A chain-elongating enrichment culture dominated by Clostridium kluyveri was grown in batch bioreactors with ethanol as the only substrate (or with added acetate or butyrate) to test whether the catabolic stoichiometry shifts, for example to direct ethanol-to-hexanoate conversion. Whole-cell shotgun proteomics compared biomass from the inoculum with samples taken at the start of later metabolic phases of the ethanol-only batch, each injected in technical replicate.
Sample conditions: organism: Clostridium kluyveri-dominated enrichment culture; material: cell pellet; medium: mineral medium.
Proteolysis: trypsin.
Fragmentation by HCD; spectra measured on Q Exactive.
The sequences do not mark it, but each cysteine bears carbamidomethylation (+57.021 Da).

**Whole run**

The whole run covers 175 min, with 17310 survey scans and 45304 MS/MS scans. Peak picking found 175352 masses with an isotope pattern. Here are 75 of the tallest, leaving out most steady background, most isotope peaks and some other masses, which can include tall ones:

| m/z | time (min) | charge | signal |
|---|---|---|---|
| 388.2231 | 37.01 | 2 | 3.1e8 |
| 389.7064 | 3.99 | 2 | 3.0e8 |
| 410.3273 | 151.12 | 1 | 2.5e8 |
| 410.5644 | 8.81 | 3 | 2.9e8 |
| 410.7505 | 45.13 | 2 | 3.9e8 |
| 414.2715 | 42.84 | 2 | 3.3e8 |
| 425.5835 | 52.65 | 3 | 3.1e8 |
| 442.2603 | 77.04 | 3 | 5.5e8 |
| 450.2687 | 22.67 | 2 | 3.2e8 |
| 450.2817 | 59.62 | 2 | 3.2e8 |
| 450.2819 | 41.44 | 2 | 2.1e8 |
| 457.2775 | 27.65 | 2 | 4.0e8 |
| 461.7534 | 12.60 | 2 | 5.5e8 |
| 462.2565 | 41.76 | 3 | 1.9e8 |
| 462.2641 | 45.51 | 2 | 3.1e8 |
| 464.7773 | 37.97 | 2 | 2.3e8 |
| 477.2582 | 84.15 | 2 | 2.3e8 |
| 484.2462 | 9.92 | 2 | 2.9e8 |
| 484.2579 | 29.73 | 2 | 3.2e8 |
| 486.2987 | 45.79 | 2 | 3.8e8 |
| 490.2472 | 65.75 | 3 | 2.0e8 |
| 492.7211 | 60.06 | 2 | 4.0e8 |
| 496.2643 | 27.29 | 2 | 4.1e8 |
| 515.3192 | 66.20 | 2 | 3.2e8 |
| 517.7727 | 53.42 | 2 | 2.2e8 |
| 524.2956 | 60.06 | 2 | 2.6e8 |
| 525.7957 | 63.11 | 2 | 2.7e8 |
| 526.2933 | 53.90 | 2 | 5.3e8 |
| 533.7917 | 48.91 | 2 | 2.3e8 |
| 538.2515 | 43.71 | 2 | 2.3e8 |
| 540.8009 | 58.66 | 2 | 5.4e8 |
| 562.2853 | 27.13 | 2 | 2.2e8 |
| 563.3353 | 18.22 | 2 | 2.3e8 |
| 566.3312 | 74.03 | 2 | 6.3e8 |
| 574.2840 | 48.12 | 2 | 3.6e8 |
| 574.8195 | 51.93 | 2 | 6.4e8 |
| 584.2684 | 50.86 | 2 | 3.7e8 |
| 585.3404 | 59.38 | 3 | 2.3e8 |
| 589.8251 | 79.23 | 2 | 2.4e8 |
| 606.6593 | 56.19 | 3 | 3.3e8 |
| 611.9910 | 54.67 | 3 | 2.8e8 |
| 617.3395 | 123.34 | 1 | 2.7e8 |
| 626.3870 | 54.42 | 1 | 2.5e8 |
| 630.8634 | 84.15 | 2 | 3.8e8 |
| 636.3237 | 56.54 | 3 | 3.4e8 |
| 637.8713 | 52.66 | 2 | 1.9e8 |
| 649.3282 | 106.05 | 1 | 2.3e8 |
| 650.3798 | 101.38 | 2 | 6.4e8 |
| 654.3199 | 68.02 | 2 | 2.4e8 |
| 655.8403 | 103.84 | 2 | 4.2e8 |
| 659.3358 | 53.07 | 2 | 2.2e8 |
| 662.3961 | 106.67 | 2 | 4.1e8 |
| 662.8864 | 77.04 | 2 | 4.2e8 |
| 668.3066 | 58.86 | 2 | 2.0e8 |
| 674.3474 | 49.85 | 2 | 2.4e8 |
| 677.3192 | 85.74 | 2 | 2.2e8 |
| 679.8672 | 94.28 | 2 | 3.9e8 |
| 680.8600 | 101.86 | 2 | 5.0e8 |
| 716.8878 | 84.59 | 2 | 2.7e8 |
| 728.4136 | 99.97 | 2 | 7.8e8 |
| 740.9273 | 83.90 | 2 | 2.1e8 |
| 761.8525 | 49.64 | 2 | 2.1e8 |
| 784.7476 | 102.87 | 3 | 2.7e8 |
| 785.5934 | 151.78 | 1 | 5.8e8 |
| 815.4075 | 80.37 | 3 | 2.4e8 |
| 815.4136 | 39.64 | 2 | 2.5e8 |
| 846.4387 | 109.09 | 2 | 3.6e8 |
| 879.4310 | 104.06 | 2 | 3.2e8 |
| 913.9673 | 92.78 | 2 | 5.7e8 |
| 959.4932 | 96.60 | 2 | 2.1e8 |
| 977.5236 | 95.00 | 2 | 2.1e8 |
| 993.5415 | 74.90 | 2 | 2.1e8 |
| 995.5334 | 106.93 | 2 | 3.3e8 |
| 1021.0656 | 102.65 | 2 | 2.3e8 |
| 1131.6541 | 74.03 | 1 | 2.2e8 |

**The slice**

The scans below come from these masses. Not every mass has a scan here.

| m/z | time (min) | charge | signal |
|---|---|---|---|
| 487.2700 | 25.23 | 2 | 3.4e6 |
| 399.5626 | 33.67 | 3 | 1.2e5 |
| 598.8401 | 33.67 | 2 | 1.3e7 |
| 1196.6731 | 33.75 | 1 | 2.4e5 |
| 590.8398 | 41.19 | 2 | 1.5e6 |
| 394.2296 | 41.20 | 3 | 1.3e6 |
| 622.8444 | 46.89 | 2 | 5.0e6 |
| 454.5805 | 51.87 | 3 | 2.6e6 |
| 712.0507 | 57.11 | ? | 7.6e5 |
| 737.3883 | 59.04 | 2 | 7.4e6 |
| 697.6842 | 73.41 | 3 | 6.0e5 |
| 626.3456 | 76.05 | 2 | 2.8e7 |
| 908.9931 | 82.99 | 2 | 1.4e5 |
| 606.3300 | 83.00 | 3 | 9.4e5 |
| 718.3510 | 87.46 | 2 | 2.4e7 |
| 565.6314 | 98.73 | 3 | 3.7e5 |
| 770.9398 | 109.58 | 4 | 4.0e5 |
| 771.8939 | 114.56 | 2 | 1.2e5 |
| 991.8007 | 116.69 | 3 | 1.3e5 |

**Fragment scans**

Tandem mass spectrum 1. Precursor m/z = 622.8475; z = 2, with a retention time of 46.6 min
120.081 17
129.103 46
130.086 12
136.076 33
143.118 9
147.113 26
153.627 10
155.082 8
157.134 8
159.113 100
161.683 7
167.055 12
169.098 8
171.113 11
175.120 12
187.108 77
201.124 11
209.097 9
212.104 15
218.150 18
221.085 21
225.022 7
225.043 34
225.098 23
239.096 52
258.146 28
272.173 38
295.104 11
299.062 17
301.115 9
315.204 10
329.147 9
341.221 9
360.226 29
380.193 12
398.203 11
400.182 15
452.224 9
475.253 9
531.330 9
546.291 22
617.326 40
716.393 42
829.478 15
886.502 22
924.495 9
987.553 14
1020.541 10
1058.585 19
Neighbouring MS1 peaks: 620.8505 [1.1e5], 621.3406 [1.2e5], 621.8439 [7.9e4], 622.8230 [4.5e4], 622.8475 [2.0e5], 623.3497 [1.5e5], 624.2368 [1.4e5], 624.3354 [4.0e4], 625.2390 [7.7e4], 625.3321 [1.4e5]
Suggested sequence: SVATGIVAADAAAK
Certainty: 0.99
What each peak is:
ion	m/z
y1-H2O	129.103
y1-NH3	130.086
VA-CO internal	143.118
y1	147.113
a2	159.113
b2-H2O	169.098
VA internal	171.113
b2	187.108
y2-NH3	201.124
y2	218.150
b3	258.146
AADA internal	329.147
GIVA internal	341.221
y4	360.226
b5-H2O	398.203
y5	475.253
y6	546.291
y7	617.326
y8	716.393
y9	829.478
y10	886.502
y11	987.553
y12	1058.585

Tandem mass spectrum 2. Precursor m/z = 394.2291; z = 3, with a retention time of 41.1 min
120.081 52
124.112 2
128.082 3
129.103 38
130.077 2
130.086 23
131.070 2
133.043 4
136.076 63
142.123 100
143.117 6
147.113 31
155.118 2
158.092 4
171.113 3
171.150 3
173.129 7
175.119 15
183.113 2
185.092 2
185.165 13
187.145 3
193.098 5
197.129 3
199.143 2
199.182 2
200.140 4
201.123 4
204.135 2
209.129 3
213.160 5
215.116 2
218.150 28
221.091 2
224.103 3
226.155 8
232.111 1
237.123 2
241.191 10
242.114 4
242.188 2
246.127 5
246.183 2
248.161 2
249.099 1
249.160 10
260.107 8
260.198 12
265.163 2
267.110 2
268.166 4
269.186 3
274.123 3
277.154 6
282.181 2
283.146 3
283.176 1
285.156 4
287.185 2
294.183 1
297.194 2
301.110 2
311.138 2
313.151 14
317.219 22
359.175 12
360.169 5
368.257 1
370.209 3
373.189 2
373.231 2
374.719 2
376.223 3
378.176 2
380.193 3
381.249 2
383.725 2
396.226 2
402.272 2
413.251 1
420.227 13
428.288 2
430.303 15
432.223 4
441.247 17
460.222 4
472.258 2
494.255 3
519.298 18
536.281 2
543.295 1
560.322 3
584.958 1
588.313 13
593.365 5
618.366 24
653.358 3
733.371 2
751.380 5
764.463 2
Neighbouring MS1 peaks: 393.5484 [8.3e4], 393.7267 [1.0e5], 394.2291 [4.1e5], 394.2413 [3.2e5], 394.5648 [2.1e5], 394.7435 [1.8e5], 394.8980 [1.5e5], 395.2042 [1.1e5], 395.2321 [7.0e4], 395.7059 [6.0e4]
Suggested sequence: KPSGAFYIVAK
Certainty: 0.99
What each peak is:
ion	m/z
F immonium	120.081
y1-H2O	129.103
y1-NH3	130.086
Y immonium	136.076
y1	147.113
y2-H2O	200.140
y2-NH3	201.123
b2-NH3	209.129
y2	218.150
PSG-H2O internal	224.103
b2	226.155
PSG internal	242.114
PSGA internal	313.151
y3	317.219
b4	370.209
YIV internal	376.223
a5	413.251
y4	430.303
b5	441.247
PSGAF internal	460.222
a6	560.322
b6	588.313
y5	593.365
b7-H2O	733.371
b7	751.380

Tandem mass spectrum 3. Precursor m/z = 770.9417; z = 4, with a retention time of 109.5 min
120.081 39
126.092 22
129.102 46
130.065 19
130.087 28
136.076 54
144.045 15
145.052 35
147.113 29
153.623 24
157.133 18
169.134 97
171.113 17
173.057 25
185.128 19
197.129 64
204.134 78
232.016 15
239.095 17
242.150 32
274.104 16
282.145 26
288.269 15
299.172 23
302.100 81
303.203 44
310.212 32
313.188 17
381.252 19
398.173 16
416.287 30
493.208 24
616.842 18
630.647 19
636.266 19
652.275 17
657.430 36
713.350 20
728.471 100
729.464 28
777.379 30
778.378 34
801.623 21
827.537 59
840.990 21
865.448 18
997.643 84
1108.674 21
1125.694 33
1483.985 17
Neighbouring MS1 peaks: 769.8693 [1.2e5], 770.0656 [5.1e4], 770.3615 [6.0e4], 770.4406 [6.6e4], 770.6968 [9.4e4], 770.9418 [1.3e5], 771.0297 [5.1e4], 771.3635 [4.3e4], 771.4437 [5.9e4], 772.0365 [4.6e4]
Suggested sequence: no peptide assigned

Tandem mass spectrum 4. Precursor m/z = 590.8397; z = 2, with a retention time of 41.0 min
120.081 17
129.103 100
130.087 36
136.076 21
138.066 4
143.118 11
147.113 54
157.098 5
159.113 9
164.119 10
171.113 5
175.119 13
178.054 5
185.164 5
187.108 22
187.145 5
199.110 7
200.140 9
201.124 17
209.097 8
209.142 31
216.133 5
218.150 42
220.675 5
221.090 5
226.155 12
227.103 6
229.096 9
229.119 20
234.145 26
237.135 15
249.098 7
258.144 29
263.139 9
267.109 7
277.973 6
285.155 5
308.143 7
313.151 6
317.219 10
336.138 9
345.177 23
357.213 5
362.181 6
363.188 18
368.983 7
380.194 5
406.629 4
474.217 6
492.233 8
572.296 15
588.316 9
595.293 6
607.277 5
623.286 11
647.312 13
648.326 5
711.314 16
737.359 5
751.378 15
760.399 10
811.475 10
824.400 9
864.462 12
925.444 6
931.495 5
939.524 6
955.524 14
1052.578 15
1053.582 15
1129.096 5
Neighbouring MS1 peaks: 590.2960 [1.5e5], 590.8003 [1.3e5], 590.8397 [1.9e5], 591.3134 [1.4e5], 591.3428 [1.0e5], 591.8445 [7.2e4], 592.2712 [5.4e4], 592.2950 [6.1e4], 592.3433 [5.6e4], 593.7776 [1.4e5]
Same neutral mass as scan 2, at another charge and at about the same time. Recurring here: scan 2's b2, b6, b7, y1, y2 and y3.
Suggested sequence: KPSGAFYIVAK
Certainty: 0.99
What each peak is:
ion	m/z
F immonium	120.081
y1-H2O	129.103
y1-NH3	130.087
Y immonium	136.076
y1	147.113
y2-H2O	200.140
y2-NH3	201.124
y2	218.150
b2	226.155
PSGA internal	313.151
y3	317.219
b6	588.316
PSGAFY internal	623.286
b7	751.378
y7	811.475
b8	864.462
y9	955.524
y10	1052.578
y10 isotope	1053.582

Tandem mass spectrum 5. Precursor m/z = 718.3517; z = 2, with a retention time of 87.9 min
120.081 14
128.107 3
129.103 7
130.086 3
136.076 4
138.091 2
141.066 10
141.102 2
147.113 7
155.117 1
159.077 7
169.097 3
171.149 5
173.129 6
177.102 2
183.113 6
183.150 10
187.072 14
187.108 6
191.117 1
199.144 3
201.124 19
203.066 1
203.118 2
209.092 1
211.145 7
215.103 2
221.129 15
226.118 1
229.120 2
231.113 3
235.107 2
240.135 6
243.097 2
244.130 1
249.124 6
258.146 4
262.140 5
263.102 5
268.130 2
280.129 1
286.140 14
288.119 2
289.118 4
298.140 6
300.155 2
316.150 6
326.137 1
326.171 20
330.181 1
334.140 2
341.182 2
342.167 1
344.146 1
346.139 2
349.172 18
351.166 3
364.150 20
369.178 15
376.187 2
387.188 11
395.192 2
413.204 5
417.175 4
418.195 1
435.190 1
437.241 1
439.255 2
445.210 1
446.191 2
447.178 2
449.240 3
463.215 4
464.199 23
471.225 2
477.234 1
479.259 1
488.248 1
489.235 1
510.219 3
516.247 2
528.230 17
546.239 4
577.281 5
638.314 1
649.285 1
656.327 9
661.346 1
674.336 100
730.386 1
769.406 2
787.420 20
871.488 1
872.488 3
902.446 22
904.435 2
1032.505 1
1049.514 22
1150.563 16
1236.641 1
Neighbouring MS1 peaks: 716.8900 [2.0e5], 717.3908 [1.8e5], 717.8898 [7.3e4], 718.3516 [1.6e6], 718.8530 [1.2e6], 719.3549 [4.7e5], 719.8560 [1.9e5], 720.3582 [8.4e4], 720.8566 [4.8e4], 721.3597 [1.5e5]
Suggested sequence: ADVTFDLPIDSDK
Certainty: 0.99
What each peak is:
ion	m/z
F immonium	120.081
y1-H2O	129.103
y1-NH3	130.086
y1	147.113
a2	159.077
VT-CO internal	173.129
VT-H2O internal	183.113
LP-CO internal	183.150
b2	187.072
DV-CO internal	187.108
VT internal	201.124
DS internal	203.066
LP internal	211.145
DV internal	215.103
TF-CO internal	221.129
DL internal	229.120
TF-H2O internal	231.113
FD-CO internal	235.107
y2-H2O	244.130
TF internal	249.124
a3	258.146
y2	262.140
FD internal	263.102
b3-H2O	268.130
b3	286.140
DVT-H2O internal	298.140
DVT internal	316.150
DLP internal	326.171
TFD-H2O internal	346.139
y3	349.172
TFD internal	364.150
b4-H2O	369.178
FDL internal	376.187
b4	387.188
PIDS internal	413.204
DLPI internal	439.255
y4-H2O	446.191
y4	464.199
TFDL internal	477.234
b5-H2O	516.247
PIDSD internal	528.230
y5	577.281
b6	649.285
y6-H2O	656.327
y6	674.336
y7-H2O	769.406
y7	787.420
y8	902.446
y9	1049.514
y10	1150.563

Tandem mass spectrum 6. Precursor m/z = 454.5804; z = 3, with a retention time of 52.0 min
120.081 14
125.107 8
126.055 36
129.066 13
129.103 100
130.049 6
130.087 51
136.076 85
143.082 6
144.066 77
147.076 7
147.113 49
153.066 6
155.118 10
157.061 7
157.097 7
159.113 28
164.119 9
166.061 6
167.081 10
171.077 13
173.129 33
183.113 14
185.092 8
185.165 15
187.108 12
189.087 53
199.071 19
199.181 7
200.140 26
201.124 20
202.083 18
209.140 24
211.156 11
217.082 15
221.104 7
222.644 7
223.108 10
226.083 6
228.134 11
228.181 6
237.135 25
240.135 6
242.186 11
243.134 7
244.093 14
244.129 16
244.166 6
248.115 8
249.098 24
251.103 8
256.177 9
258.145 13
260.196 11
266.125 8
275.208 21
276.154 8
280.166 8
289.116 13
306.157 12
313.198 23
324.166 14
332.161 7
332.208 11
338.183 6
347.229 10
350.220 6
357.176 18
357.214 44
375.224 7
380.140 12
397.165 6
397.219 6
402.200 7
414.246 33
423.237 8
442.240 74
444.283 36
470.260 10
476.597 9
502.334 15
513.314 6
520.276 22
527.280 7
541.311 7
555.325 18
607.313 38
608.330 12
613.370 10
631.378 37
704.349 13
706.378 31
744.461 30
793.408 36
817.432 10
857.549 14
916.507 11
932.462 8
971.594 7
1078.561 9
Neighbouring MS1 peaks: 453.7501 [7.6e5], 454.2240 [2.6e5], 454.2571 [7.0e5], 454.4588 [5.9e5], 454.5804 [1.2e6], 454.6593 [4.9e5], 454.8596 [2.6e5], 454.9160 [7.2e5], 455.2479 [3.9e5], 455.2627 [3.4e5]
Suggested sequence: DTSSNLLENIKK
Certainty: 0.99
What each peak is:
ion	m/z
y1-H2O	129.103
y1-NH3	130.087
y1	147.113
a2	189.087
b2-H2O	199.071
b2	217.082
y2	275.208
y4	502.334
y5-H2O	613.370
y5	631.378
y6	744.461
y7	857.549
y8	971.594

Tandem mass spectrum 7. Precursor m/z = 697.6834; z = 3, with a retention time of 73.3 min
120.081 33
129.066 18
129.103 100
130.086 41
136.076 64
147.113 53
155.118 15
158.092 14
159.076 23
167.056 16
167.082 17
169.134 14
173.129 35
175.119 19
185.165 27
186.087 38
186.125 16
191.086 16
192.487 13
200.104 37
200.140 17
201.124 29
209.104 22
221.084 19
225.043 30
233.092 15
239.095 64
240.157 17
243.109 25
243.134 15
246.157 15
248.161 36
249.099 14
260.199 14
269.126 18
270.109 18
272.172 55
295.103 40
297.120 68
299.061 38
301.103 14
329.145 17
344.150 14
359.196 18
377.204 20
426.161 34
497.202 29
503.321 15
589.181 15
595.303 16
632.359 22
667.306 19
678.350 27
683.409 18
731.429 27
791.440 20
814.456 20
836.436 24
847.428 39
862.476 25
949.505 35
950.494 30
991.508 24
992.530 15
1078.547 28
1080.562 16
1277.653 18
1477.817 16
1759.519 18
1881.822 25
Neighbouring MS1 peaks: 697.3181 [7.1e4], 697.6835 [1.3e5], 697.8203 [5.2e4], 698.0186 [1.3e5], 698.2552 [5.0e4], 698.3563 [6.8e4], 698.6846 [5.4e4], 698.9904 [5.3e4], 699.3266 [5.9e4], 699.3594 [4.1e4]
Suggested sequence: ASNNQVSIAQESMVEDLKK
Certainty: 0.99
What each peak is:
ion	m/z
y1-H2O	129.103
y1-NH3	130.086
y1	147.113
b2	159.076
b5-H2O	497.202
y4	503.321
y10-NH3^2	595.303
y5	632.359
y6	731.429
y7	862.476
y8	949.505
y9	1078.547
y11	1277.653

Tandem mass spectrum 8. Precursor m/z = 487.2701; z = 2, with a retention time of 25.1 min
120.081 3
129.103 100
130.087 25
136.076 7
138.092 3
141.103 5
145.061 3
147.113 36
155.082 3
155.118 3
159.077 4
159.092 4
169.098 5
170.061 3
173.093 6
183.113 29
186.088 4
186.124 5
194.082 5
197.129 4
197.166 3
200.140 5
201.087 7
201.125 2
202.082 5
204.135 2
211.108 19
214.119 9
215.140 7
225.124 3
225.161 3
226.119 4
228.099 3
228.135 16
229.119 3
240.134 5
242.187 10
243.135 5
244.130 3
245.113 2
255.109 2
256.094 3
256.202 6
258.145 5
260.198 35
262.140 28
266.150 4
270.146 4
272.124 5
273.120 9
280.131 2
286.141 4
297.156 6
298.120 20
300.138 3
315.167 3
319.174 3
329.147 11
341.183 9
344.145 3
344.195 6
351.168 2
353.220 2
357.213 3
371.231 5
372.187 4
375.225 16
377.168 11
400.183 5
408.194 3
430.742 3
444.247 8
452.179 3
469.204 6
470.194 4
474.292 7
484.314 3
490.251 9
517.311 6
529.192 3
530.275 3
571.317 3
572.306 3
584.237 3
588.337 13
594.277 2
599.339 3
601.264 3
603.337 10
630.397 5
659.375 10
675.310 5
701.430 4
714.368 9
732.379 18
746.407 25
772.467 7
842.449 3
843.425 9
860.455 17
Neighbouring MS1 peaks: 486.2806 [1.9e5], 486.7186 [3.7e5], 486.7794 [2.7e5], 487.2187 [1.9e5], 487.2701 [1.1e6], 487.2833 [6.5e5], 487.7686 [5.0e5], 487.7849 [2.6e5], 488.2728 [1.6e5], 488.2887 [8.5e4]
Suggested sequence: LNSANVDIK
Certainty: 0.99
What each peak is:
ion	m/z
y1-H2O	129.103
y1-NH3	130.087
y1	147.113
a2	200.140
b2-NH3	211.108
b2	228.135
y2-H2O	242.187
NSA-H2O internal	255.109
y2	260.198
NSA internal	273.120
b3-H2O	297.156
b3	315.167
NVD internal	329.147
y3-H2O	357.213
SANV internal	372.187
y3	375.225
ANVD internal	400.183
y4	474.292
y5	588.337
y6	659.375
y7	746.407
y8-NH3	843.425
y8	860.455

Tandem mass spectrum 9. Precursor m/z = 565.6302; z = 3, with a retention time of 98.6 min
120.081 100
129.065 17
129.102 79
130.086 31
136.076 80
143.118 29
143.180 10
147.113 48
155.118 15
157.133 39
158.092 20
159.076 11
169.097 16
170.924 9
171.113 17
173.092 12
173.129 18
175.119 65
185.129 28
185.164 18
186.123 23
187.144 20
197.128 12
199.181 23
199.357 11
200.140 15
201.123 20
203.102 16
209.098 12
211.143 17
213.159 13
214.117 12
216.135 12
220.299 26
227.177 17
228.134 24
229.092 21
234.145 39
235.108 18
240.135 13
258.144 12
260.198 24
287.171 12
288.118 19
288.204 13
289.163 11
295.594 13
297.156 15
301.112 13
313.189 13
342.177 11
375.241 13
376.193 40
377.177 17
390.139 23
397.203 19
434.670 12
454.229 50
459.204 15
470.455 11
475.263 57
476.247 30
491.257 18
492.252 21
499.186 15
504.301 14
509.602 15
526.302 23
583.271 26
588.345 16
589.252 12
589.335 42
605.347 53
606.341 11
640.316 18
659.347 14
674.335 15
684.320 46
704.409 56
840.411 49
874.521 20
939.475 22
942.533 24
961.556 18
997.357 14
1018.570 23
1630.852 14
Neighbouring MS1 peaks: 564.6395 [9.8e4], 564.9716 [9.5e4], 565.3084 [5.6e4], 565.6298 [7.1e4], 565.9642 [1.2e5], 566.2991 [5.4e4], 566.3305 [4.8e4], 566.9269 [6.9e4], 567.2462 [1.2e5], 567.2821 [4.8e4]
Suggested sequence: ALINNMVVGVTEGYSK
Certainty: 0.99
What each peak is:
ion	m/z
y1-H2O	129.102
y1-NH3	130.086
Y immonium	136.076
y1	147.113
a2	157.133
b2	185.129
y2-H2O	216.135
y2	234.145
GVT-H2O internal	240.135
GVT internal	258.144
TEG internal	288.118
INN internal	342.177
y3	397.203
y4	454.229
NNMV internal	459.204
b5	526.302
y5	583.271
b6-NH3	640.316
y6	684.320
y8	840.411
y9	939.475

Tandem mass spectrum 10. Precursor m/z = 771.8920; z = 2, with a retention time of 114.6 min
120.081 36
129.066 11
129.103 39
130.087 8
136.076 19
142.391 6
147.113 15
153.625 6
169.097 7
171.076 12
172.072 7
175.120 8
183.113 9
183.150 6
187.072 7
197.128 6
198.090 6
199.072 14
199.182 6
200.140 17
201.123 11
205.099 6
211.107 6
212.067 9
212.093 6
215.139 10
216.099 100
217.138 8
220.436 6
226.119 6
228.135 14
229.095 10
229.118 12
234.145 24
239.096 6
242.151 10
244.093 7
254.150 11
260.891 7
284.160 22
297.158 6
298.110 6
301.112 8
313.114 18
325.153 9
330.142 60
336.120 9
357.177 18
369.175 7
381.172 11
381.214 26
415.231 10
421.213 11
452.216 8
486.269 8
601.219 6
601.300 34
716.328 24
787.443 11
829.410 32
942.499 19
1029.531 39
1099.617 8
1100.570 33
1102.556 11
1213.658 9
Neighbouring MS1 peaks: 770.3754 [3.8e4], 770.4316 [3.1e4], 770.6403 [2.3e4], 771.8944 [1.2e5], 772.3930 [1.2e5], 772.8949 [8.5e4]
Suggested sequence: TNNLASILDGYFSK
Certainty: 0.99
What each peak is:
ion	m/z
F immonium	120.081
y1-H2O	129.103
y1-NH3	130.087
Y immonium	136.076
y1	147.113
SI-H2O internal	183.113
b2-H2O	198.090
b2-NH3	199.072
NL-CO internal	200.140
SI internal	201.123
b2	216.099
NL internal	228.135
NN internal	229.095
LD internal	229.118
y2	234.145
b3-NH3	313.114
b3	330.142
DGY internal	336.120
y3	381.214
b6	601.300
y6	716.328
y7	829.410
b9	942.499
y9	1029.531
y10	1100.570
y11	1213.658

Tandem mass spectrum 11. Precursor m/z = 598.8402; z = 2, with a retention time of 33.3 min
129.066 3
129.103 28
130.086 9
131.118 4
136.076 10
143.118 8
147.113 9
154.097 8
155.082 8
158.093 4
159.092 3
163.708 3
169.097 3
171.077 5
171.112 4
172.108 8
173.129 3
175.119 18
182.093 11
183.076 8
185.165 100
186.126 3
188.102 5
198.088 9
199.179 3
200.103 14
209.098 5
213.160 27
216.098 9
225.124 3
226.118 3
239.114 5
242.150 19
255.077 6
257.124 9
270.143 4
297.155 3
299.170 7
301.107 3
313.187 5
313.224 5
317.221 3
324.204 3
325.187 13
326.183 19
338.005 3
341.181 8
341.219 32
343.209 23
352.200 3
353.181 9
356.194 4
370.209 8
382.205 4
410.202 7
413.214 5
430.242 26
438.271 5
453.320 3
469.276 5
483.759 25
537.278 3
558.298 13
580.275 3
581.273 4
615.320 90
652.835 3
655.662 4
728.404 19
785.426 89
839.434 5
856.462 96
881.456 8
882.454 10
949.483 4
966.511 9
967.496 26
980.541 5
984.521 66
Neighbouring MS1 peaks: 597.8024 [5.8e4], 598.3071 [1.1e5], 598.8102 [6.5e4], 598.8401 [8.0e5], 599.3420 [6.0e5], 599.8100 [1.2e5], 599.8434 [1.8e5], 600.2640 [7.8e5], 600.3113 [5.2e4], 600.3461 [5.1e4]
Suggested sequence: VIQAGLGQSPAR
Certainty: 0.99
What each peak is:
ion	m/z
AG internal	129.066
GL-CO internal	143.118
y1-NH3	158.093
PA internal	169.097
GL internal	171.112
QA-CO internal	172.108
y1	175.119
a2	185.165
QS-CO internal	188.102
QS-H2O internal	198.088
QA internal	200.103
b2	213.160
QS internal	216.098
IQ internal	242.150
QAG internal	257.124
LGQ internal	299.170
IQA internal	313.187
a3	313.224
y3-NH3	326.183
b3	341.219
y3	343.209
y7-NH3^2	356.194
IQAG internal	370.209
y4-NH3	413.214
y4	430.242
b5	469.276
y10-H2O^2	483.759
y5	558.298
y6	615.320
y7	728.404
y8	785.426
y9-NH3	839.434
y9	856.462
y10-H2O	966.511
y10-NH3	967.496
y10	984.521

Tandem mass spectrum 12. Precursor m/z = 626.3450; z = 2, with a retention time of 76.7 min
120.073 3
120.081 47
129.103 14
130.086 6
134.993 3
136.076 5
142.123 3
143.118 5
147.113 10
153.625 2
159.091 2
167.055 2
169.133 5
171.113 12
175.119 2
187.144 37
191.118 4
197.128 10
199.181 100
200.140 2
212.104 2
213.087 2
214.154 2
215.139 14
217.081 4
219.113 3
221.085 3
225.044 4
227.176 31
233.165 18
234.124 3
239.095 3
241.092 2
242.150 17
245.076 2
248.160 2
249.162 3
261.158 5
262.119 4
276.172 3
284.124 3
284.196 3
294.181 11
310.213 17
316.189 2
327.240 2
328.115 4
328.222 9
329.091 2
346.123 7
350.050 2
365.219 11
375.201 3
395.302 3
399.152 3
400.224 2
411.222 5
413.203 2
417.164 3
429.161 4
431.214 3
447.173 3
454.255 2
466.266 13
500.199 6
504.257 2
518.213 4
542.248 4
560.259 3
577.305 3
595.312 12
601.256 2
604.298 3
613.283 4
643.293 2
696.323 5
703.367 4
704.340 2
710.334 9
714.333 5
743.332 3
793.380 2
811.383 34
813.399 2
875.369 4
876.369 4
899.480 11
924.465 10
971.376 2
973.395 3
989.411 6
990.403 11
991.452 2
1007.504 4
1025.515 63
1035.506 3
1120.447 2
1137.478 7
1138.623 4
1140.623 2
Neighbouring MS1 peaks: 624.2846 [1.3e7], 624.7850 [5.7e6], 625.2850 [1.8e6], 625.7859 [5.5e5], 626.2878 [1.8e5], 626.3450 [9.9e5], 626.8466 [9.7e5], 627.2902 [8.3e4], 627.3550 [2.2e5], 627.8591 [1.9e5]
Suggested sequence: IITITDETAFK
Certainty: 0.99
What each peak is:
ion	m/z
F immonium	120.081
y1-H2O	129.103
y1-NH3	130.086
y1	147.113
IT-CO internal	187.144
AF-CO internal	191.118
IT-H2O internal	197.128
a2	199.181
IT internal	215.139
TD internal	217.081
AF internal	219.113
b2	227.176
DE internal	245.076
y2-H2O	276.172
y2	294.181
b3-H2O	310.213
TIT internal	316.189
TDE-H2O internal	328.115
b3	328.222
TDE internal	346.123
y3	365.219
DETA internal	417.164
TITD internal	431.214
TDET internal	447.173
y4	466.266
y9-H2O^2	504.257
y5-H2O	577.305
y5	595.312
y6	710.334
y7-H2O	793.380
y7	811.383
y8	924.465
y9-H2O	1007.504
y9	1025.515

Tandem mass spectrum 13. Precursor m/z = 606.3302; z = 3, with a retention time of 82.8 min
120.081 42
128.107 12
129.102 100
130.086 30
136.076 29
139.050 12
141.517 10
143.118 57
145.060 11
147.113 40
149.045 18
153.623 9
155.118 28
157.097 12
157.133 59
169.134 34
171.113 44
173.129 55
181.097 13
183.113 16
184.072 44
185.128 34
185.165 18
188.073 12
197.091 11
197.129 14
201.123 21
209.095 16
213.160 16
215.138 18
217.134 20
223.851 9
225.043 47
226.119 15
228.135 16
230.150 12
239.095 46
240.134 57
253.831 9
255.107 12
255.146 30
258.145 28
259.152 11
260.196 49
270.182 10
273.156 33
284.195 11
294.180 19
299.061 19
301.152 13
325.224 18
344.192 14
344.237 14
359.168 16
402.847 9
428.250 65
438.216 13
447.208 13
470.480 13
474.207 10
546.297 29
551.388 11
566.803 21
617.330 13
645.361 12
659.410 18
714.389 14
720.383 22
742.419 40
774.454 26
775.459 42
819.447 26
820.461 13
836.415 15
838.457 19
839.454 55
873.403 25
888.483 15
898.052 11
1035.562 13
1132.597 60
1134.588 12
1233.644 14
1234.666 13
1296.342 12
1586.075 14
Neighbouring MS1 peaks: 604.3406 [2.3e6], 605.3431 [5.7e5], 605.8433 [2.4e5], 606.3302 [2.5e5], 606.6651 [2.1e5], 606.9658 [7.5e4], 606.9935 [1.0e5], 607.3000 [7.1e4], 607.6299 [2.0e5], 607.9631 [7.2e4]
Suggested sequence: GSGVAIVTPFNDKGVDLK
Certainty: 0.99
What each peak is:
ion	m/z
F immonium	120.081
y1-H2O	129.102
y1-NH3	130.086
b2	145.060
y1	147.113
b3-H2O	184.072
y2	260.196
a4	273.156
b4	301.152
y10^2	566.803
y11^2	617.330
y6	659.410
y13-H2O^2	714.389
y8	888.483
y9	1035.562
y10	1132.597
y11	1233.644

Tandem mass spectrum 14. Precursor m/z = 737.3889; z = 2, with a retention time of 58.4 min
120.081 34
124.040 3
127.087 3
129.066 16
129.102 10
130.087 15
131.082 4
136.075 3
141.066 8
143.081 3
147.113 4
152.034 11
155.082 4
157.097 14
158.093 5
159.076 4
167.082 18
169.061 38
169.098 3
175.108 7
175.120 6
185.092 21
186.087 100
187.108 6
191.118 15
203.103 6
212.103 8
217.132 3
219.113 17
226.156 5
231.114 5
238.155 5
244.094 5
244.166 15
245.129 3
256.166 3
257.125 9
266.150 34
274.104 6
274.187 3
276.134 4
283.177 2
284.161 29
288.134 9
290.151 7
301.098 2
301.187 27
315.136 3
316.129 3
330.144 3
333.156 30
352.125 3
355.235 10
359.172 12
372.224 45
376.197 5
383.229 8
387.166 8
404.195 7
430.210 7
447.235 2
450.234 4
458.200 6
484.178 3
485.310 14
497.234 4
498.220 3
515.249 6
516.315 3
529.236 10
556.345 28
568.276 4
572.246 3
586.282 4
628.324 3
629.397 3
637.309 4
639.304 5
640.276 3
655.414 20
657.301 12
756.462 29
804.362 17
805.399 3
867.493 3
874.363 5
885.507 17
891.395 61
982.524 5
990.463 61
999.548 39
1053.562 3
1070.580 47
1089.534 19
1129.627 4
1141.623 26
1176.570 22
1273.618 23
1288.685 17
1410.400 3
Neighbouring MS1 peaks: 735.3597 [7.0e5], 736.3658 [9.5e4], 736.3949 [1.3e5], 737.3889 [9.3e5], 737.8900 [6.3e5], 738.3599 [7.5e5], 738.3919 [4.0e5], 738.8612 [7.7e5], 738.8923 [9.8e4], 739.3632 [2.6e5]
Suggested sequence: GQFAANETVAIAGPK
Certainty: 0.99
What each peak is:
ion	m/z
F immonium	120.081
GP-CO internal	127.087
AG internal	129.066
y1-H2O	129.102
y1-NH3	130.087
AA internal	143.081
y1	147.113
GP internal	155.082
a2	158.093
b2-NH3	169.061
b2	186.087
FA-CO internal	191.118
FA internal	219.113
y2-H2O	226.156
NE internal	244.094
y2	244.166
AIA internal	256.166
AAN internal	257.125
QF internal	276.134
y3-H2O	283.177
y3-NH3	284.161
FAA internal	290.151
y3	301.187
b3-NH3	316.129
b3	333.156
VAIA internal	355.235
y4	372.224
a4	376.197
b4-NH3	387.166
b4	404.195
b5-NH3	458.200
y5	485.310
y6	556.345
b6-NH3	572.246
y7	655.414
y8	756.462
y9-H2O	867.493
y9	885.507
y10-NH3	982.524
y10	999.548
y11-NH3	1053.562
y11	1070.580
y12	1141.623
y13	1288.685

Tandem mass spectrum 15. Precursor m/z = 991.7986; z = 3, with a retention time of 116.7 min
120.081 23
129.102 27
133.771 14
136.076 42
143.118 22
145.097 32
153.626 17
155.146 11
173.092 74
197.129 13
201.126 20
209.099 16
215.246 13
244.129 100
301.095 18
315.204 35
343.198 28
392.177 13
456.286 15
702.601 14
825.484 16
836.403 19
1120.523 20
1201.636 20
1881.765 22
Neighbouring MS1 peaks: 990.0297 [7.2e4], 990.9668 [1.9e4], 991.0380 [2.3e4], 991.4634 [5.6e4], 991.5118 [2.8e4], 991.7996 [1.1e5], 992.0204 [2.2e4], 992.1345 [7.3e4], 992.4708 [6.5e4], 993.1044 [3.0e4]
Suggested sequence: TAAVLYDVGN[Deamidated]DYDKGLNEFFTTNFEK at M+1
Certainty: 0.25
Alternative assignments: TAAVLYDVGNDYDKGLN[Deamidated]EFFTTNFEK at M+1, 0.20; TAAVLYDVGNDYDKGLNEFFTTN[Deamidated]FEK at M+1, 0.15
What each peak is (best match):
ion	m/z
F immonium	120.081
y1-H2O	129.102
Y immonium	136.076
a2	145.097
b2	173.092
b3	244.129
a4	315.204
b4	343.198
b5	456.286
y14-H2O^2	836.403
b11	1120.523

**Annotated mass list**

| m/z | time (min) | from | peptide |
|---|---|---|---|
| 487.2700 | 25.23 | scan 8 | LNSANVDIK |
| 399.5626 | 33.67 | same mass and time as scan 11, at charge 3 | VIQAGLGQSPAR |
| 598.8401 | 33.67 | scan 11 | VIQAGLGQSPAR |
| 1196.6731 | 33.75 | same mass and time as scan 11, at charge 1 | VIQAGLGQSPAR |
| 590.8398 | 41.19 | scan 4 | KPSGAFYIVAK |
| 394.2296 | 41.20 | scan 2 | KPSGAFYIVAK |
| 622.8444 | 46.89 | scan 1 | SVATGIVAADAAAK |
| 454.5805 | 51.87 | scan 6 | DTSSNLLENIKK |
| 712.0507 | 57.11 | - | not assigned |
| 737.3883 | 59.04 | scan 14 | GQFAANETVAIAGPK |
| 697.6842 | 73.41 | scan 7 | ASNNQVSIAQESMVEDLKK |
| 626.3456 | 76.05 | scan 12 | IITITDETAFK |
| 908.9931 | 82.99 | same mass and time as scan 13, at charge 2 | GSGVAIVTPFNDKGVDLK |
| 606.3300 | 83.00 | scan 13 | GSGVAIVTPFNDKGVDLK |
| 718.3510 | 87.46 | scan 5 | ADVTFDLPIDSDK |
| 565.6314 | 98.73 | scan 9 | ALINNMVVGVTEGYSK |
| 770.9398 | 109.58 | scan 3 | not assigned |
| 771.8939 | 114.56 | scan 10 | TNNLASILDGYFSK |
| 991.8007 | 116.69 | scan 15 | TAAVLYDVGN[Deamidated]DYDKGLNEFFTTNFEK at M+1 (only a guess) |